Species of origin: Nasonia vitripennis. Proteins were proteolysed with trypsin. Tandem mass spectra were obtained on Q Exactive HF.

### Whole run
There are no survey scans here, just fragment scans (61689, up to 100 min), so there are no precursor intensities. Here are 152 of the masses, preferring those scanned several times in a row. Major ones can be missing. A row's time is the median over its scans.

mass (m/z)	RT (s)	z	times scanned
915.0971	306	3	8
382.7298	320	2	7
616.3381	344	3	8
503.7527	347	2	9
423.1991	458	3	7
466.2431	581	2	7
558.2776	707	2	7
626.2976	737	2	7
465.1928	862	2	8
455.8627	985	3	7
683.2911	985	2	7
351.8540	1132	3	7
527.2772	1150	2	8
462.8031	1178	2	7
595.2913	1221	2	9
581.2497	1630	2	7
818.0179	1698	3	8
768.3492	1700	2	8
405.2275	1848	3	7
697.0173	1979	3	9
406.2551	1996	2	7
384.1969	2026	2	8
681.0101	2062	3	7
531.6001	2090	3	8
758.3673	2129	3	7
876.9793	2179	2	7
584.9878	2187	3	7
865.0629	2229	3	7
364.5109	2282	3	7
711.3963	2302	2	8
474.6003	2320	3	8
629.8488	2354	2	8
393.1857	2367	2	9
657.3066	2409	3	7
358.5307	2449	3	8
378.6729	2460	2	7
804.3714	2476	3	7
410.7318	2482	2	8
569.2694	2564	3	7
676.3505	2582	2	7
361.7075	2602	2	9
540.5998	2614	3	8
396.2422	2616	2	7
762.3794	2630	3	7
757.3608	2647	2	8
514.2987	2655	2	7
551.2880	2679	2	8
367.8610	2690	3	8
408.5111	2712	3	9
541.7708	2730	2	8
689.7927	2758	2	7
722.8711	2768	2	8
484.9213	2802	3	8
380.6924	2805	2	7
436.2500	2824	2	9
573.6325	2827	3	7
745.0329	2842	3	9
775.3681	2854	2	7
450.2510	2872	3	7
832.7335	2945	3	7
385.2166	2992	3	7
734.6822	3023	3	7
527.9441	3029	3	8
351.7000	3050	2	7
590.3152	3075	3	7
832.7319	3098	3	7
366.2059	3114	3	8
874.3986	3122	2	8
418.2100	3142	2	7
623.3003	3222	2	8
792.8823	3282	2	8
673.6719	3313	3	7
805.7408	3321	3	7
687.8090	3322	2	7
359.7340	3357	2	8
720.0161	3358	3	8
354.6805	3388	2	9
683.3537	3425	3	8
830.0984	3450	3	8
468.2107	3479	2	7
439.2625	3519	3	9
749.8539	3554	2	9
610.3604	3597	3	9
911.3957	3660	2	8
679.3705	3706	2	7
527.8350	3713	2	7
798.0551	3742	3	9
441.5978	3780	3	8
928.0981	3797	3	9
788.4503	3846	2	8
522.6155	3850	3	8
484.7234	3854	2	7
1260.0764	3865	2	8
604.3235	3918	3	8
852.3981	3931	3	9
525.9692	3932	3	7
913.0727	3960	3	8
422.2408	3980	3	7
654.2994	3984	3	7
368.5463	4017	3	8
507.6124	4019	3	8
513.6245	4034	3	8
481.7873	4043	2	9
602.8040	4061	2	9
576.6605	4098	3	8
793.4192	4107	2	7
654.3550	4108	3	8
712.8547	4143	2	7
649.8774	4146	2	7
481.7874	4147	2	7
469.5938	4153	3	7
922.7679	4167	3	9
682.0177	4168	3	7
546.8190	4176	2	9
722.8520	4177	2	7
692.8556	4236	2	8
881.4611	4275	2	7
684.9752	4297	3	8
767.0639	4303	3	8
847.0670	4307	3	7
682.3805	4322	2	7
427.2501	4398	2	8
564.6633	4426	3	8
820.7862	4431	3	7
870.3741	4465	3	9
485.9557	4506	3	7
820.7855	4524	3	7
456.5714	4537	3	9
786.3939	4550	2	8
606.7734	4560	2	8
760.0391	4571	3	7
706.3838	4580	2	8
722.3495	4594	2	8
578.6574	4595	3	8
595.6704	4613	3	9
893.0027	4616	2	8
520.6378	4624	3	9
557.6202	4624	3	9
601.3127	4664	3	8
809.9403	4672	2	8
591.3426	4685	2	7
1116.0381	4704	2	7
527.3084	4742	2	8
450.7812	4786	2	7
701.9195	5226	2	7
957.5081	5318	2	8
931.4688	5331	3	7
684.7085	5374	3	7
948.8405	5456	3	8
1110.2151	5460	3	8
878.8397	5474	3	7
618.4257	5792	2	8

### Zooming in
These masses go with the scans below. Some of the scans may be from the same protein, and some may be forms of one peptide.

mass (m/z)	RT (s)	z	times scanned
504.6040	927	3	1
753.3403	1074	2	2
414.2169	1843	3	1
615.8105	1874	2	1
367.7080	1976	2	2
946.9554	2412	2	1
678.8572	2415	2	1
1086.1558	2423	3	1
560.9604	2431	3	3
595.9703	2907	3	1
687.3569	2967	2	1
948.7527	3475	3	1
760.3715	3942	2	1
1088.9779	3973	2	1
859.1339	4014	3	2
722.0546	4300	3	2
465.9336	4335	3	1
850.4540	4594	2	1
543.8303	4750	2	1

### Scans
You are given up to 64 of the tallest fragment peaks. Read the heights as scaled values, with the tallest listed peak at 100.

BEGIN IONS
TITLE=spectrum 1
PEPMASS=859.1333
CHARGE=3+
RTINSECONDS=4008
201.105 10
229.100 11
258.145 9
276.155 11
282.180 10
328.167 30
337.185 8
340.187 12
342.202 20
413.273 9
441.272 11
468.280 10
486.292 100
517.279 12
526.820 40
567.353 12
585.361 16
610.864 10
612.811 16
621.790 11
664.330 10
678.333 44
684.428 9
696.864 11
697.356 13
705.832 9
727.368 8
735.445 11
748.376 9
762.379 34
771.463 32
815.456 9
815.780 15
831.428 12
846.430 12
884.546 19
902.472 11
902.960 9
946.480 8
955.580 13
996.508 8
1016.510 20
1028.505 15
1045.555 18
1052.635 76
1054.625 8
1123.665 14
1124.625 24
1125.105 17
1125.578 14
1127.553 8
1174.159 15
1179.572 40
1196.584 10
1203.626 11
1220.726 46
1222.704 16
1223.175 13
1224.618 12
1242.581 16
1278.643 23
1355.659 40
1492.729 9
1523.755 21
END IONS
Peak labels: none
Sequence: not identified

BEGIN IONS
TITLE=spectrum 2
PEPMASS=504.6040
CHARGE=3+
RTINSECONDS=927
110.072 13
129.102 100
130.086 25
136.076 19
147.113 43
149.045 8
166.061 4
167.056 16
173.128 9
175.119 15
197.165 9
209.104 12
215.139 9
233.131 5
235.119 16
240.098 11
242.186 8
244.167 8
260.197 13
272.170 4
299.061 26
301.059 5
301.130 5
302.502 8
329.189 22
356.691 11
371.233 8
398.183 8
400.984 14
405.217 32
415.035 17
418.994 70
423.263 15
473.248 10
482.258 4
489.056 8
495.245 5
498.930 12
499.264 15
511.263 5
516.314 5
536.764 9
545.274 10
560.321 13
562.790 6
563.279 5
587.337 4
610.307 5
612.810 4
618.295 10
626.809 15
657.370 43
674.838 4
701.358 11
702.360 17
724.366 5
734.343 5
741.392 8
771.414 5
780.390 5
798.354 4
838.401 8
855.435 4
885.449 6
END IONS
Peak labels: 129.102 [y1-H2O], 657.370 [y5], 147.113 [y1], 130.086 [y1-NH3], 329.189 [y5^2], 136.076 [immonium Y], 423.263 [y3], 499.264 [p-NH3^3 isotope], 626.809 [b10^2], 110.072 [immonium H], 560.321 [y4], 260.197 [y2], 498.930 [p-NH3^3], 618.295 [b10-NH3^2], 545.274 [b9^2], 536.764 [b9-NH3^2], 398.183 [int(PHY)], 741.392 [b6], 838.401 [b7-NH3], 242.186 [b2], 371.233 [b3], 885.449 [y7], 771.414 [y6], 511.263 [int(PHYL)], 724.366 [b6-NH3], 855.435 [b7], 482.258 [b4-NH3], 674.838 [b11-NH3^2]
Sequence: KLEQQNNPHYLK
Certainty: secure
Also possible: nothing close

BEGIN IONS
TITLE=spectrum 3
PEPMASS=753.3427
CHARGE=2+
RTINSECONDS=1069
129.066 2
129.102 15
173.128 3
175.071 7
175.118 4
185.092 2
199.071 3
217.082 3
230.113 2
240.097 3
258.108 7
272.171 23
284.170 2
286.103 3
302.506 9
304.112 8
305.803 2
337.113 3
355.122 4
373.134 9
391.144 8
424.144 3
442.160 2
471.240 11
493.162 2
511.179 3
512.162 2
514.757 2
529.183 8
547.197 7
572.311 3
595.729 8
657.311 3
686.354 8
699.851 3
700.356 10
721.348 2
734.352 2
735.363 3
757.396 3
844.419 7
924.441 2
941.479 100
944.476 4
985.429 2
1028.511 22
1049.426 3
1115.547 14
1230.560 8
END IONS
Peak labels: 941.479 [y9], 272.171 [y2], 1028.511 [y10], 1115.547 [y11], 471.240 [y9^2], 373.134 [b4-H2O], 686.354 [y6], 391.144 [b4], 304.112 [int(STD)], 1230.560 [y12], 175.071 [b2], 258.108 [b3-H2O], 844.419 [y8], 547.197 [b6-H2O], 175.118 [y1], 217.082 [int(TD)], 572.311 [y5], 757.396 [y7], 657.311 [y13-H2O^2], 286.103 [int(STD-H2O)], 199.071 [int(TD-H2O)], 514.757 [y10^2], 924.441 [y9-NH3], 185.092 [int(SP)]
Sequence: SSTDSSPSANSNVPR
Certainty: secure
Also possible: nothing close

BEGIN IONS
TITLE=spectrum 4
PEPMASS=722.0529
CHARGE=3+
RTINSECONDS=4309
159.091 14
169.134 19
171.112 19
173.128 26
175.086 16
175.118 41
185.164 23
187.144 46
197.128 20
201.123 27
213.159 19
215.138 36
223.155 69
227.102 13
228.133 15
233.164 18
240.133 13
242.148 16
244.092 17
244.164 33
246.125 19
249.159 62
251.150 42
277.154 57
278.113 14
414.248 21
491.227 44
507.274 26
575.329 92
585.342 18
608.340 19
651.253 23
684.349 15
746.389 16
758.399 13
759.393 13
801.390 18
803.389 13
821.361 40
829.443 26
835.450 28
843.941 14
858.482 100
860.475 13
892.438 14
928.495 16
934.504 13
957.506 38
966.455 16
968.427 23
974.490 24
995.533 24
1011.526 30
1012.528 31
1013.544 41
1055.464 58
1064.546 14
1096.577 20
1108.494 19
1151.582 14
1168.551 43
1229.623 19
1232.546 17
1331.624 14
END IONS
Peak labels: 858.482 [y8], 223.155 [a2], 251.150 [b2], 175.118 [y1], 957.506 [y17^2], 995.533 [y9], 414.248 [y4], 1096.577 [y10], 843.941 [y15^2], 240.133 [int(PAA)]
Sequence: HIVQGIC[+57.0215]FLTHPSFIPAAR
Certainty: probable
Also possible: nothing close

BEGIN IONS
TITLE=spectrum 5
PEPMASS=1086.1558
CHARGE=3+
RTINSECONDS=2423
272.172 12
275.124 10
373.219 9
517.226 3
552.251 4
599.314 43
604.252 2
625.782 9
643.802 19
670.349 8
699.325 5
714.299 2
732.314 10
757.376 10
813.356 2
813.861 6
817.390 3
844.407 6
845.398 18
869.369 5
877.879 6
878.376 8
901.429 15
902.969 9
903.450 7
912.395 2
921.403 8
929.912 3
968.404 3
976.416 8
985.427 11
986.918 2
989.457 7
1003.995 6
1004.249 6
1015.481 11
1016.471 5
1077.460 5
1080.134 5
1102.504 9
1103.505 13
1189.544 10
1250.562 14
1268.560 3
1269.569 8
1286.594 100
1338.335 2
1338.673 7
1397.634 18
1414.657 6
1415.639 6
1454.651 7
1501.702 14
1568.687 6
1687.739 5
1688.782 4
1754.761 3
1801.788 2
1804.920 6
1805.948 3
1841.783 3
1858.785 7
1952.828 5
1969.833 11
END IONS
Peak labels: 1286.594 [y13], 599.314 [y5], 643.802 [y13^2], 845.398 [b7], 1397.634 [b12], 901.429 [y9], 1250.562 [b11], 1501.702 [y15], 1103.505 [b10], 272.172 [y2], 1015.481 [y10], 985.427 [b18^2], 1969.833 [b18], 757.376 [y7], 275.124 [b2], 1189.544 [y12], 732.314 [b6], 625.782 [b11^2], 373.219 [y3], 1102.504 [y11], 976.416 [b18-H2O^2], 921.403 [b17^2], 878.376 [b16^2 isotope], 670.349 [y6], 1269.569 [y13-NH3], 1858.785 [y19], 989.457 [b9], 1454.651 [b13], 877.879 [b16^2], 844.407 [y8], 1414.657 [y14], 813.861 [b15^2 isotope], 1568.687 [b14], 1687.739 [y17], 869.369 [b16-NH3^2], 1077.460 [b20^2], 699.325 [b12^2], 1952.828 [b18-NH3], 1080.134 [p-NH3^3], 552.251 [b10^2], 1841.783 [b17], 929.912 [y19^2], 517.226 [b4], 1754.761 [b16], 813.356 [b15^2], 1801.788 [y18], 912.395 [b17-H2O^2], 714.299 [b6-H2O], 604.252 [b5]
Sequence: HHNQSQLGSNFFGNGESQPSSNGSSAPETPR isolated at M+1
Certainty: secure
Also possible: nothing close

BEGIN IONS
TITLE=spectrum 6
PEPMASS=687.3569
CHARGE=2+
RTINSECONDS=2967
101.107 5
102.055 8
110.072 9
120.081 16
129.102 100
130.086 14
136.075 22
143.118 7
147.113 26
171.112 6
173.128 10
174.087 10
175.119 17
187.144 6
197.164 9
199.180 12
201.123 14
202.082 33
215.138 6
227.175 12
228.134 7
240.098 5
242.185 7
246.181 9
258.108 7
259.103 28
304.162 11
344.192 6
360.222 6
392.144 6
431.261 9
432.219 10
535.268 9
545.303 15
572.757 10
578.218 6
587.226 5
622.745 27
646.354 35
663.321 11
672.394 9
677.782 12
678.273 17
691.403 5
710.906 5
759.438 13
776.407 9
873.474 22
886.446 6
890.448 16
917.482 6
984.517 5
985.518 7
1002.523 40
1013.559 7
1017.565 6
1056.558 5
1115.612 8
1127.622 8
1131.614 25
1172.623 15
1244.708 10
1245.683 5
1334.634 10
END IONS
Peak labels: 1002.523 [y8], 646.354 [y5], 202.082 [b2], 259.103 [b3], 873.474 [y7], 175.119 [y1], 545.303 [y4], 1172.623 [y10], 759.438 [y6], 304.162 [y2], 432.219 [y3], 174.087 [a2], 1115.612 [y9], 102.055 [immonium E], 984.517 [y8-H2O]
Sequence: NSGIENLTLQER
Certainty: secure
Also possible: nothing close
Probably mixed in: KIGGPTQFLANVK (2+), giving 147.113 [y1], 242.185 [b2], 246.181 [y2], 360.222 [y3], 431.261 [y4], 1017.565 [y9], 1127.622 [b11], 1131.614 [y11]

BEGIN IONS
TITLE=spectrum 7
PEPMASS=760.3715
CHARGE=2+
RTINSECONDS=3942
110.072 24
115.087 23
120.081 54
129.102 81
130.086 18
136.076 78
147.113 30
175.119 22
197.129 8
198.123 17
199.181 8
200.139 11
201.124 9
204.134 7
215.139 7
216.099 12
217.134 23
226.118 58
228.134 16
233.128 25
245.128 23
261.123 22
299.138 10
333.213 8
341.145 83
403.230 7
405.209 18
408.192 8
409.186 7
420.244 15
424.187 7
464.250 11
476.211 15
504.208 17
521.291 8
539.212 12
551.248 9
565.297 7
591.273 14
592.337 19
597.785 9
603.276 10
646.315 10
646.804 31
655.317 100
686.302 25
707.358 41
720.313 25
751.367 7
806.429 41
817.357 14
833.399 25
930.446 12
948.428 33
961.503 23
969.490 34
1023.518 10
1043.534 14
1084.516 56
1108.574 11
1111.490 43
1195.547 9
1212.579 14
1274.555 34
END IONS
Peak labels: none
Sequence: no confident match
Some peaks fit a peptide that may have been co-isolated: FPYYDIEADTER (2+), giving 175.119 [y1], 245.128 [b2], 405.209 [y3], 408.192 [b3], 591.273 [y5], 720.313 [y6], 833.399 [y7], 948.428 [y8], 1111.490 [y9], 1274.555 [y10]

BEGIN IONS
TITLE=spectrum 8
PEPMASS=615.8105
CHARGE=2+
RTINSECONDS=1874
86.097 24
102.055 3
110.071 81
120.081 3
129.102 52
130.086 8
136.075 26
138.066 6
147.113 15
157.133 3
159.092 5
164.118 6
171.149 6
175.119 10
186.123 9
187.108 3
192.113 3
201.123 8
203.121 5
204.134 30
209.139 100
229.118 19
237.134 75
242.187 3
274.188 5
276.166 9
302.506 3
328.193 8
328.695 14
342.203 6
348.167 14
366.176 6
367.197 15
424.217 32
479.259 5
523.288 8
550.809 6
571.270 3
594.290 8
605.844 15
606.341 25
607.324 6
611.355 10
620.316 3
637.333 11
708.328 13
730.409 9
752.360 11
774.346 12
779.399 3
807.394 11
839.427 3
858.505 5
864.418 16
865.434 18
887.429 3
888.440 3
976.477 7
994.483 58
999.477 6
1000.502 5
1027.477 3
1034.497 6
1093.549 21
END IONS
Peak labels: 209.139 [a2], 110.071 [immonium H], 237.134 [b2], 994.483 [y9], 129.102 [y1-H2O], 424.217 [y4], 204.134 [y2], 136.075 [immonium Y], 86.097 [immonium L/I], 1093.549 [y10], 229.118 [int(VE)], 865.434 [y8], 864.418 [b8], 147.113 [y1], 367.197 [y3], 348.167 [b3-H2O], 708.328 [b6], 637.333 [y6], 752.360 [y7], 807.394 [b7], 186.123 [y2-H2O], 130.086 [y1-NH3], 594.290 [b5], 523.288 [y5], 201.123 [int(VE-CO)], 976.477 [y9-H2O], 366.176 [b3], 342.203 [int(VEL)], 479.259 [b4], 102.055 [immonium E], 1027.477 [b9], 187.108 [y2-NH3], 779.399 [a7]
Sequence: HVELDNVGYGK
Certainty: secure
Also possible: nothing close

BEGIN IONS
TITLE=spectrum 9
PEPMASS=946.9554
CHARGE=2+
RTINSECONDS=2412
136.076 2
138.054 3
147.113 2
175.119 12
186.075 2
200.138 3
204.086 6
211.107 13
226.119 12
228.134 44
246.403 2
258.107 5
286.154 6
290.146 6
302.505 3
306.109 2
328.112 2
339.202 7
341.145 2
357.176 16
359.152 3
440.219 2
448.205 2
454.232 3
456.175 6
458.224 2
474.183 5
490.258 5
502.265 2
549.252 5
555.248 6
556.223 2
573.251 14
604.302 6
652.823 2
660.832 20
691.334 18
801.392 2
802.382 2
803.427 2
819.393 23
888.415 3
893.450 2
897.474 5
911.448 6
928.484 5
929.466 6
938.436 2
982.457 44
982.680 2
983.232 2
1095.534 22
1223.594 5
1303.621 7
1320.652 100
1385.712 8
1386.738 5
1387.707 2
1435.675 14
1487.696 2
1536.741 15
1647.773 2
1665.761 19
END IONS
Peak labels: 1320.652 [y11], 228.134 [b2], 982.457 [y8], 819.393 [y7], 1095.534 [y9], 660.832 [y11^2], 1665.761 [y14], 691.334 [y6], 357.176 [b3], 1536.741 [y13], 1435.675 [y12], 573.251 [b5], 211.107 [b2-NH3], 175.119 [y1], 226.119 [int(PQ)], 1303.621 [y11-NH3], 339.202 [int(PQL)], 290.146 [y2], 604.302 [y5], 911.448 [b8], 490.258 [y4], 474.183 [int(QETD)], 258.107 [int(QE)], 1223.594 [y10], 200.138 [a2], 359.152 [int(QET)], 454.232 [int(DPQL)], 888.415 [y15-H2O^2], 1647.773 [y14-H2O], 341.145 [int(DPQ)], 556.223 [b5-NH3], 458.224 [b4], 938.436 [p-NH3^2], 502.265 [int(PQLY)], 801.392 [y7-H2O], 440.219 [b4-H2O], 136.076 [immonium Y]
Sequence: VQETDPQLYQSNTVDR
Certainty: secure
Also possible: nothing close

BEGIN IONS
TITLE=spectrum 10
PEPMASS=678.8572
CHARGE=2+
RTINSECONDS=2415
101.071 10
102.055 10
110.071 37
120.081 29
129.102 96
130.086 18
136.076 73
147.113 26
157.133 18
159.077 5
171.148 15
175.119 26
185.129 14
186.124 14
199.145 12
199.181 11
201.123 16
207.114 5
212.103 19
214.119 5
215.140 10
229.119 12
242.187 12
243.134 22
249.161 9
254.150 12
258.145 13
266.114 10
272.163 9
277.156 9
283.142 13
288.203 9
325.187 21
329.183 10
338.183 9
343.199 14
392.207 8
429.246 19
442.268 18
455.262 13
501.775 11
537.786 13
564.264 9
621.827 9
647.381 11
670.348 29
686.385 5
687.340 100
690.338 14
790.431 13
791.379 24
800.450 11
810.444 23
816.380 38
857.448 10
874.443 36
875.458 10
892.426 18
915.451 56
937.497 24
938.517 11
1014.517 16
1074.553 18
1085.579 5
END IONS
Peak labels: 129.102 [y1-H2O], 110.071 [immonium H], 120.081 [immonium F], 147.113 [y1], 937.497 [y8], 212.103 [b2], 1074.553 [y9], 130.086 [y1-NH3], 283.142 [b3], 537.786 [y9^2], 790.431 [y7], 266.114 [b3-NH3], 564.264 [y5], 621.827 [y11^2]
Sequence: NPAHFLLSTNDK
Certainty: probable
Also possible: nothing close

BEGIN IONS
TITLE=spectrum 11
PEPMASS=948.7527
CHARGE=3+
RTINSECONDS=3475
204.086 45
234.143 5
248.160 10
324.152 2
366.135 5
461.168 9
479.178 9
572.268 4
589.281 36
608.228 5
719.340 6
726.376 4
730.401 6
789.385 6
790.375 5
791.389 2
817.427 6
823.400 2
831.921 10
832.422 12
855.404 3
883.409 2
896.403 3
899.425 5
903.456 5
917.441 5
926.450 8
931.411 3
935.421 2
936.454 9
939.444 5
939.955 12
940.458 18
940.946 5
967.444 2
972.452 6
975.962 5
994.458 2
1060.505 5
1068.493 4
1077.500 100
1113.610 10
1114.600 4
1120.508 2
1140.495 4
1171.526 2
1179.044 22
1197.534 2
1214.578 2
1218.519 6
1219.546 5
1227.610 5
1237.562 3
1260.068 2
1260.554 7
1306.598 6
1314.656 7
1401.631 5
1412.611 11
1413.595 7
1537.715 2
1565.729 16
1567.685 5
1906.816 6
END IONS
Peak labels: none
Sequence: none found

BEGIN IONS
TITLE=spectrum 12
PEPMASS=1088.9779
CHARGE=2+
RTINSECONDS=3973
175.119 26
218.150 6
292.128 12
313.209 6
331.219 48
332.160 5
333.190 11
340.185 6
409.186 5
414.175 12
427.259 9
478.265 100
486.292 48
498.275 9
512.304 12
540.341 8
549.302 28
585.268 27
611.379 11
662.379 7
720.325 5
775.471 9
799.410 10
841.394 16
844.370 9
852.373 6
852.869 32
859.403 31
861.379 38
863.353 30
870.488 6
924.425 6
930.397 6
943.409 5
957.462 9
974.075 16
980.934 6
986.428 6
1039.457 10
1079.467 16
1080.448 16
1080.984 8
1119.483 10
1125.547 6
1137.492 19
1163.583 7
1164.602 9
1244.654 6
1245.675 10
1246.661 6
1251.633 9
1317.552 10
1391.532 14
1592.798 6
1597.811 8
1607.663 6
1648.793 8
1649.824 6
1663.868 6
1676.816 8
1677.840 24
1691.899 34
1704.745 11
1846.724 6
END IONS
Peak labels: none
Sequence: not identified
Some peaks fit a peptide that may have been co-isolated: FGSYPPFQDYDSYYDRR (2+), giving 175.119 [y1], 292.128 [b3], 331.219 [y2], 859.403 [y6], 924.425 [b8], 1039.457 [b9], 1137.492 [y8]

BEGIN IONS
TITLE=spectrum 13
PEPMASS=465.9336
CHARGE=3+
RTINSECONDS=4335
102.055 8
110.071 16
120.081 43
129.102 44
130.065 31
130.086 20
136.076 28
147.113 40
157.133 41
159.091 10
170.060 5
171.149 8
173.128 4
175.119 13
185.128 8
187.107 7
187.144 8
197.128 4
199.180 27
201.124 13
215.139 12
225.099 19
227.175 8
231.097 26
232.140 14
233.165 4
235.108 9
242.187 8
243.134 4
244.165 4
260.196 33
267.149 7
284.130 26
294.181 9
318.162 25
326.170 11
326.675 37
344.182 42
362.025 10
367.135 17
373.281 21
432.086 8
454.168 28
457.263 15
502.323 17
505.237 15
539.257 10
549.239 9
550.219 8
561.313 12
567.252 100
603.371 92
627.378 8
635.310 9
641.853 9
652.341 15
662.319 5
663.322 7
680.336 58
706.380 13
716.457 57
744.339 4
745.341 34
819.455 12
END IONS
Peak labels: 567.252 [b5], 603.371 [y5], 680.336 [b6], 716.457 [y6], 129.102 [y1-H2O], 344.182 [int(LTE)], 147.113 [y1], 260.196 [y2], 454.168 [int(SHND)], 199.180 [int(IL-CO)], 284.130 [b5^2], 231.097 [int(TE)], 373.281 [y3], 130.086 [y1-NH3], 225.099 [int(SH)], 367.135 [int(HND)], 502.323 [y4], 110.071 [immonium H], 652.341 [a6], 457.263 [int(ILTE)], 201.124 [b2], 215.139 [int(LT)], 326.170 [int(LTE-H2O)], 539.257 [a5], 549.239 [b5-H2O], 641.853 [y11^2], 242.187 [y2-H2O], 187.144 [y3^2], 227.175 [int(IL)], 102.055 [immonium E], 197.128 [int(LT-H2O)], 243.134 [int(EL)], 173.128 [a2]
Sequence: ISHNDILTELLK
Certainty: secure
Also possible: nothing close

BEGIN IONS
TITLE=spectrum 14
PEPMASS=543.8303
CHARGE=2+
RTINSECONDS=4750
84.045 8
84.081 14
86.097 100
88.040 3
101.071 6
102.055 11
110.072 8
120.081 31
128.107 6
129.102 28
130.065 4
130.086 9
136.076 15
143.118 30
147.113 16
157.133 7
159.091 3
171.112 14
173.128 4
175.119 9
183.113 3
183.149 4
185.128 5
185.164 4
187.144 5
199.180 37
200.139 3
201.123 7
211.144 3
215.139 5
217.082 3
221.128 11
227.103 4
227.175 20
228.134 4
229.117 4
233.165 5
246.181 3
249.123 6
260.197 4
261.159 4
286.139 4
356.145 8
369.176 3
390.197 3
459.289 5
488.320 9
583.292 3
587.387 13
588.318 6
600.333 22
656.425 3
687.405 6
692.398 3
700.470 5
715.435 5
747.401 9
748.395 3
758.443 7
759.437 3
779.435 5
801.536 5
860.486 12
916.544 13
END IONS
Peak labels: 86.097 [immonium L/I], 143.118 [a2], 171.112 [b2], 587.387 [y5], 916.544 [y8], 175.119 [y1], 488.320 [y4], 700.470 [y6], 286.139 [b3], 88.040 [immonium D], 369.176 [b4-H2O]
Sequence: AVDTLVSLLR
Certainty: probable
Also possible: nothing close

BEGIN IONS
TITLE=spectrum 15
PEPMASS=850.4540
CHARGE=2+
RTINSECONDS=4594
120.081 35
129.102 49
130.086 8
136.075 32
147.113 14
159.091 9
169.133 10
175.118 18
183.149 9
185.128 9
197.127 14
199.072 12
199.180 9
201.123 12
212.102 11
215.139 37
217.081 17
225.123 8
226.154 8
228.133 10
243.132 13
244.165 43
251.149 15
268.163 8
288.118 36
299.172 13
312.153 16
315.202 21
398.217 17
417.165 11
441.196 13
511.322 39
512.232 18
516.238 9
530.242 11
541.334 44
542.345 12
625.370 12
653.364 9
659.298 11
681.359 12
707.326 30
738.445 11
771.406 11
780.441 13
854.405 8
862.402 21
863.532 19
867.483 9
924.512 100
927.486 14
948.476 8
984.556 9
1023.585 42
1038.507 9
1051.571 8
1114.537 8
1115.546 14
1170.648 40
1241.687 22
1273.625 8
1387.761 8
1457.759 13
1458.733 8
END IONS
Peak labels: 924.512 [y9], 129.102 [y1-H2O], 244.165 [y2], 1023.585 [y10], 1170.648 [y11], 511.322 [y5], 215.139 [a2], 288.118 [int(SEA)], 120.081 [immonium F], 1241.687 [y12], 315.202 [y3], 512.232 [b5-H2O], 217.081 [int(SE)], 312.153 [b3-H2O], 147.113 [y1], 197.127 [int(PV)], 243.132 [b2], 441.196 [b4-H2O], 1457.759 [y14], 201.123 [int(IS)], 625.370 [y6], 199.072 [int(SE-H2O)], 738.445 [y7], 659.298 [b6-H2O], 530.242 [b5], 212.102 [int(NP)], 228.133 [int(LN)], 169.133 [int(PV-CO)], 867.483 [y8], 226.154 [y2-H2O], 130.086 [y1-NH3], 225.123 [b2-H2O], 268.163 [int(PVA)]
Sequence: EISEAFVGELNPVAPK
Certainty: probable
Also possible: nothing close

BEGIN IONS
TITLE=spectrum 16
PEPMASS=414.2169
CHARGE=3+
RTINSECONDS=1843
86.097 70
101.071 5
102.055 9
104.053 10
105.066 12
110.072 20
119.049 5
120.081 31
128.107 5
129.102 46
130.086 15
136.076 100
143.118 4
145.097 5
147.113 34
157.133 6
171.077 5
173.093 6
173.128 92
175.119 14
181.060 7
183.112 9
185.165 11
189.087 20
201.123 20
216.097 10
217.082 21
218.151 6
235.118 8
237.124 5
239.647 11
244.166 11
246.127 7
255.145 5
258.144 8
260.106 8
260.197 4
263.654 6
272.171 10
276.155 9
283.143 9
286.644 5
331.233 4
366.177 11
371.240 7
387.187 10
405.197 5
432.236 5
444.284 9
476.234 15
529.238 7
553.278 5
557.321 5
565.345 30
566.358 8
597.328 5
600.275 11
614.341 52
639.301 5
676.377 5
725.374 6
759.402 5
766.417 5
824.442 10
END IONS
Peak labels: 173.128 [a2], 86.097 [immonium L/I], 129.102 [y1-H2O], 147.113 [y1], 565.345 [y5], 110.072 [immonium H], 201.123 [b2], 130.086 [y1-NH3], 824.442 [y7], 104.053 [immonium M], 102.055 [immonium E], 183.112 [b2-H2O], 218.151 [y2], 676.377 [y6-NH3], 101.071 [immonium Q], 331.233 [y3]
Sequence: SISEMQPHLAK
Certainty: secure
Also possible: nothing close
Probably mixed in: DLHYAYAEEK (3+), giving 276.155 [y2], 366.177 [b3], 405.197 [y3], 476.234 [y4], 529.238 [b4], 600.275 [b5], 639.301 [y5]

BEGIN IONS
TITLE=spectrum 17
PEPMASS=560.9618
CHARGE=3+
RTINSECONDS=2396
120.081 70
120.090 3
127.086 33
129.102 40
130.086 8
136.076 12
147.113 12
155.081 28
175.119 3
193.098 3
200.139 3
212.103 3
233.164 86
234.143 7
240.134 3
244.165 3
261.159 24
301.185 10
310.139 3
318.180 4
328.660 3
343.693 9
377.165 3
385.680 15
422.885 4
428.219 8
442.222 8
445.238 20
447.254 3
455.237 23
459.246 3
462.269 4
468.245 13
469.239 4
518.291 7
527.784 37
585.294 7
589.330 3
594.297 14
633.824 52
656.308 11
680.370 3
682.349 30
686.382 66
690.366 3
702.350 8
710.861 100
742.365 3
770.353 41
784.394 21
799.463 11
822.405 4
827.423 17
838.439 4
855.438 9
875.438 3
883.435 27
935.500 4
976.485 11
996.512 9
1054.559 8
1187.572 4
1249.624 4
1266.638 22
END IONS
Peak labels: 710.861 [y14^2], 233.164 [a2], 120.081 [immonium F], 633.824 [y12^2], 129.102 [y1-H2O], 527.784 [y10^2], 127.086 [int(GP-CO)], 682.349 [y13^2], 155.081 [int(GP)], 261.159 [b2], 455.237 [y13^3], 1266.638 [y12], 784.394 [y15^2], 445.238 [y4], 827.423 [y8], 147.113 [y1], 1054.559 [y10], 130.086 [y1-NH3], 702.350 [y14-NH3^2], 585.294 [y11^2], 234.143 [y2], 318.180 [b3], 1249.624 [y12-NH3], 212.103 [int(PN)], 310.139 [int(PPD)]
Sequence: LFGPPDARPPSTPNSK
Certainty: secure
Also possible: nothing close
Probably mixed in: DGRGAAQNIIPAATGAAK (3+), giving 447.254 [y5], 518.291 [y6], 589.330 [y7], 656.308 [b7], 686.382 [y8], 770.353 [b8], 799.463 [y9], 883.435 [b9]

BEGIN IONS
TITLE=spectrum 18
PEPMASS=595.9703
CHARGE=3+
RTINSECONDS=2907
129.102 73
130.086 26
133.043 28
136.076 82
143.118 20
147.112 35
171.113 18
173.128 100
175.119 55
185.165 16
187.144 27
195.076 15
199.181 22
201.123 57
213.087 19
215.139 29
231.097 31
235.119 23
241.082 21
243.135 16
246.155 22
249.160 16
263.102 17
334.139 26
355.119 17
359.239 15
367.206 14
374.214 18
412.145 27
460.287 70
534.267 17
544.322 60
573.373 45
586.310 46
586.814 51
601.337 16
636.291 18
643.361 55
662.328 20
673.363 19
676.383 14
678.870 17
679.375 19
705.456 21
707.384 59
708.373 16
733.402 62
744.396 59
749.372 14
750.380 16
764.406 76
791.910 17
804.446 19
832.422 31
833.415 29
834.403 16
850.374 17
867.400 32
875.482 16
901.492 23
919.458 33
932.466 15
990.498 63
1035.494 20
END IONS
Peak labels: 764.406 [y14^2], 460.287 [y4], 733.402 [y6], 707.384 [y13^2], 643.361 [y11^2], 175.119 [y1], 586.814 [y10^2], 573.373 [y5], 867.400 [b8-H2O], 231.097 [a2], 133.043 [immonium C(cam)], 412.145 [b4-H2O], 901.492 [y8], 241.082 [b2-H2O], 1035.494 [b10-H2O], 679.375 [y12^2 isotope], 804.446 [y7], 678.870 [y12^2], 359.239 [y3], 367.206 [y6^2]
Sequence: EENGAIRDPAC[+57.0215]ITALR
Certainty: secure
Also possible: nothing close

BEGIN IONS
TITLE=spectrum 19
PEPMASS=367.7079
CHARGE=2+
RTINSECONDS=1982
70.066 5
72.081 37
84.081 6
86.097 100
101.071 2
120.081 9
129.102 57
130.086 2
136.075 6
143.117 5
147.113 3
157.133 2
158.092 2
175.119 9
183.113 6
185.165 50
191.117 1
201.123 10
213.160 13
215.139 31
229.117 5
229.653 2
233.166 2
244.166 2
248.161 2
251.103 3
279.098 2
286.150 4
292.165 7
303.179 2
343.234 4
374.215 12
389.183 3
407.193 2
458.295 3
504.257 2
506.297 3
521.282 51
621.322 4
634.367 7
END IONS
Peak labels: none
Sequence: no confident match

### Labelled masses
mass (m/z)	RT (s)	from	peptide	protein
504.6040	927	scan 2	KLEQQNNPHYLK	AP-3 complex subunit delta (A0A7M7HCJ8)
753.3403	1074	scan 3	SSTDSSPSANSNVPR	Microtubule-associated protein Jupiter (A0A7M7IR73)
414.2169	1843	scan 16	SISEMQPHLAK	Diphthine--ammonia ligase (A0A7M7HJC8)
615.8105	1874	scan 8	HVELDNVGYGK	Microtubule-associated protein Jupiter (A0A7M7IR73)
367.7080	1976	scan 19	unknown	-
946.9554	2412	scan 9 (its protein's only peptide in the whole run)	VQETDPQLYQSNTVDR	Tudor domain-containing protein 3 (A0A7M7G6H4) (rests on one peptide)
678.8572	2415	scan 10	NPAHFLLSTNDK	Serine/threonine-protein phosphatase 2A 55 kDa regulatory subunit B (A0A7M7G8I5)
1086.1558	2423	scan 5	HHNQSQLGSNFFGNGESQPSSNGSSAPETPR isolated at M+1	Microtubule-associated protein Jupiter (A0A7M7IR73)
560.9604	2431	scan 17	LFGPPDARPPSTPNSK	Microtubule-associated protein Jupiter (A0A7M7IR73)
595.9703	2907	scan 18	EENGAIRDPAC[+57.0215]ITALR	Serine/threonine-protein phosphatase 2A 55 kDa regulatory subunit B (A0A7M7G8I5)
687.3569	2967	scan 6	NSGIENLTLQER	Diphthine--ammonia ligase (A0A7M7HJC8)
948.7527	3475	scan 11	unknown	-
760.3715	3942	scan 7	unknown	-
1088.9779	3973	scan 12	unknown	-
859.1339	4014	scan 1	unknown	-
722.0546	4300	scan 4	HIVQGIC[+57.0215]FLTHPSFIPAAR	Diphthine--ammonia ligase (A0A7M7HJC8)
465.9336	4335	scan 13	ISHNDILTELLK	AP-3 complex subunit delta (A0A7M7HCJ8)
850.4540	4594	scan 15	EISEAFVGELNPVAPK	AP-3 complex subunit delta (A0A7M7HCJ8)
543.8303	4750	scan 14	AVDTLVSLLR	Nesprin-1 (A0A7M7IQN9)

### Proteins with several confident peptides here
- Scans 2, 13 and 15: 3 peptides of AP-3 complex subunit delta (A0A7M7HCJ8). These scans cover residues 588-603, 670-681 and 1099-1110 of its 1200 residues.
- Scans 3, 5, 8 and 17: 4 peptides of Microtubule-associated protein Jupiter (A0A7M7IR73). These scans cover residues 9-19, 48-78, 90-105 and 234-248 of its 263 residues.
- Scans 4, 6 and 16: 3 peptides of Diphthine--ammonia ligase (100116698, A0A7M7HJC8). These scans cover residues 174-184, 246-257 and 514-532 of its 707 residues.
- Scans 10 and 18: 2 peptides of Serine/threonine-protein phosphatase 2A 55 kDa regulatory subunit B (100124058, A0A7M7G8I5). These scans cover residues 161-172 and 193-208 of its 501 residues.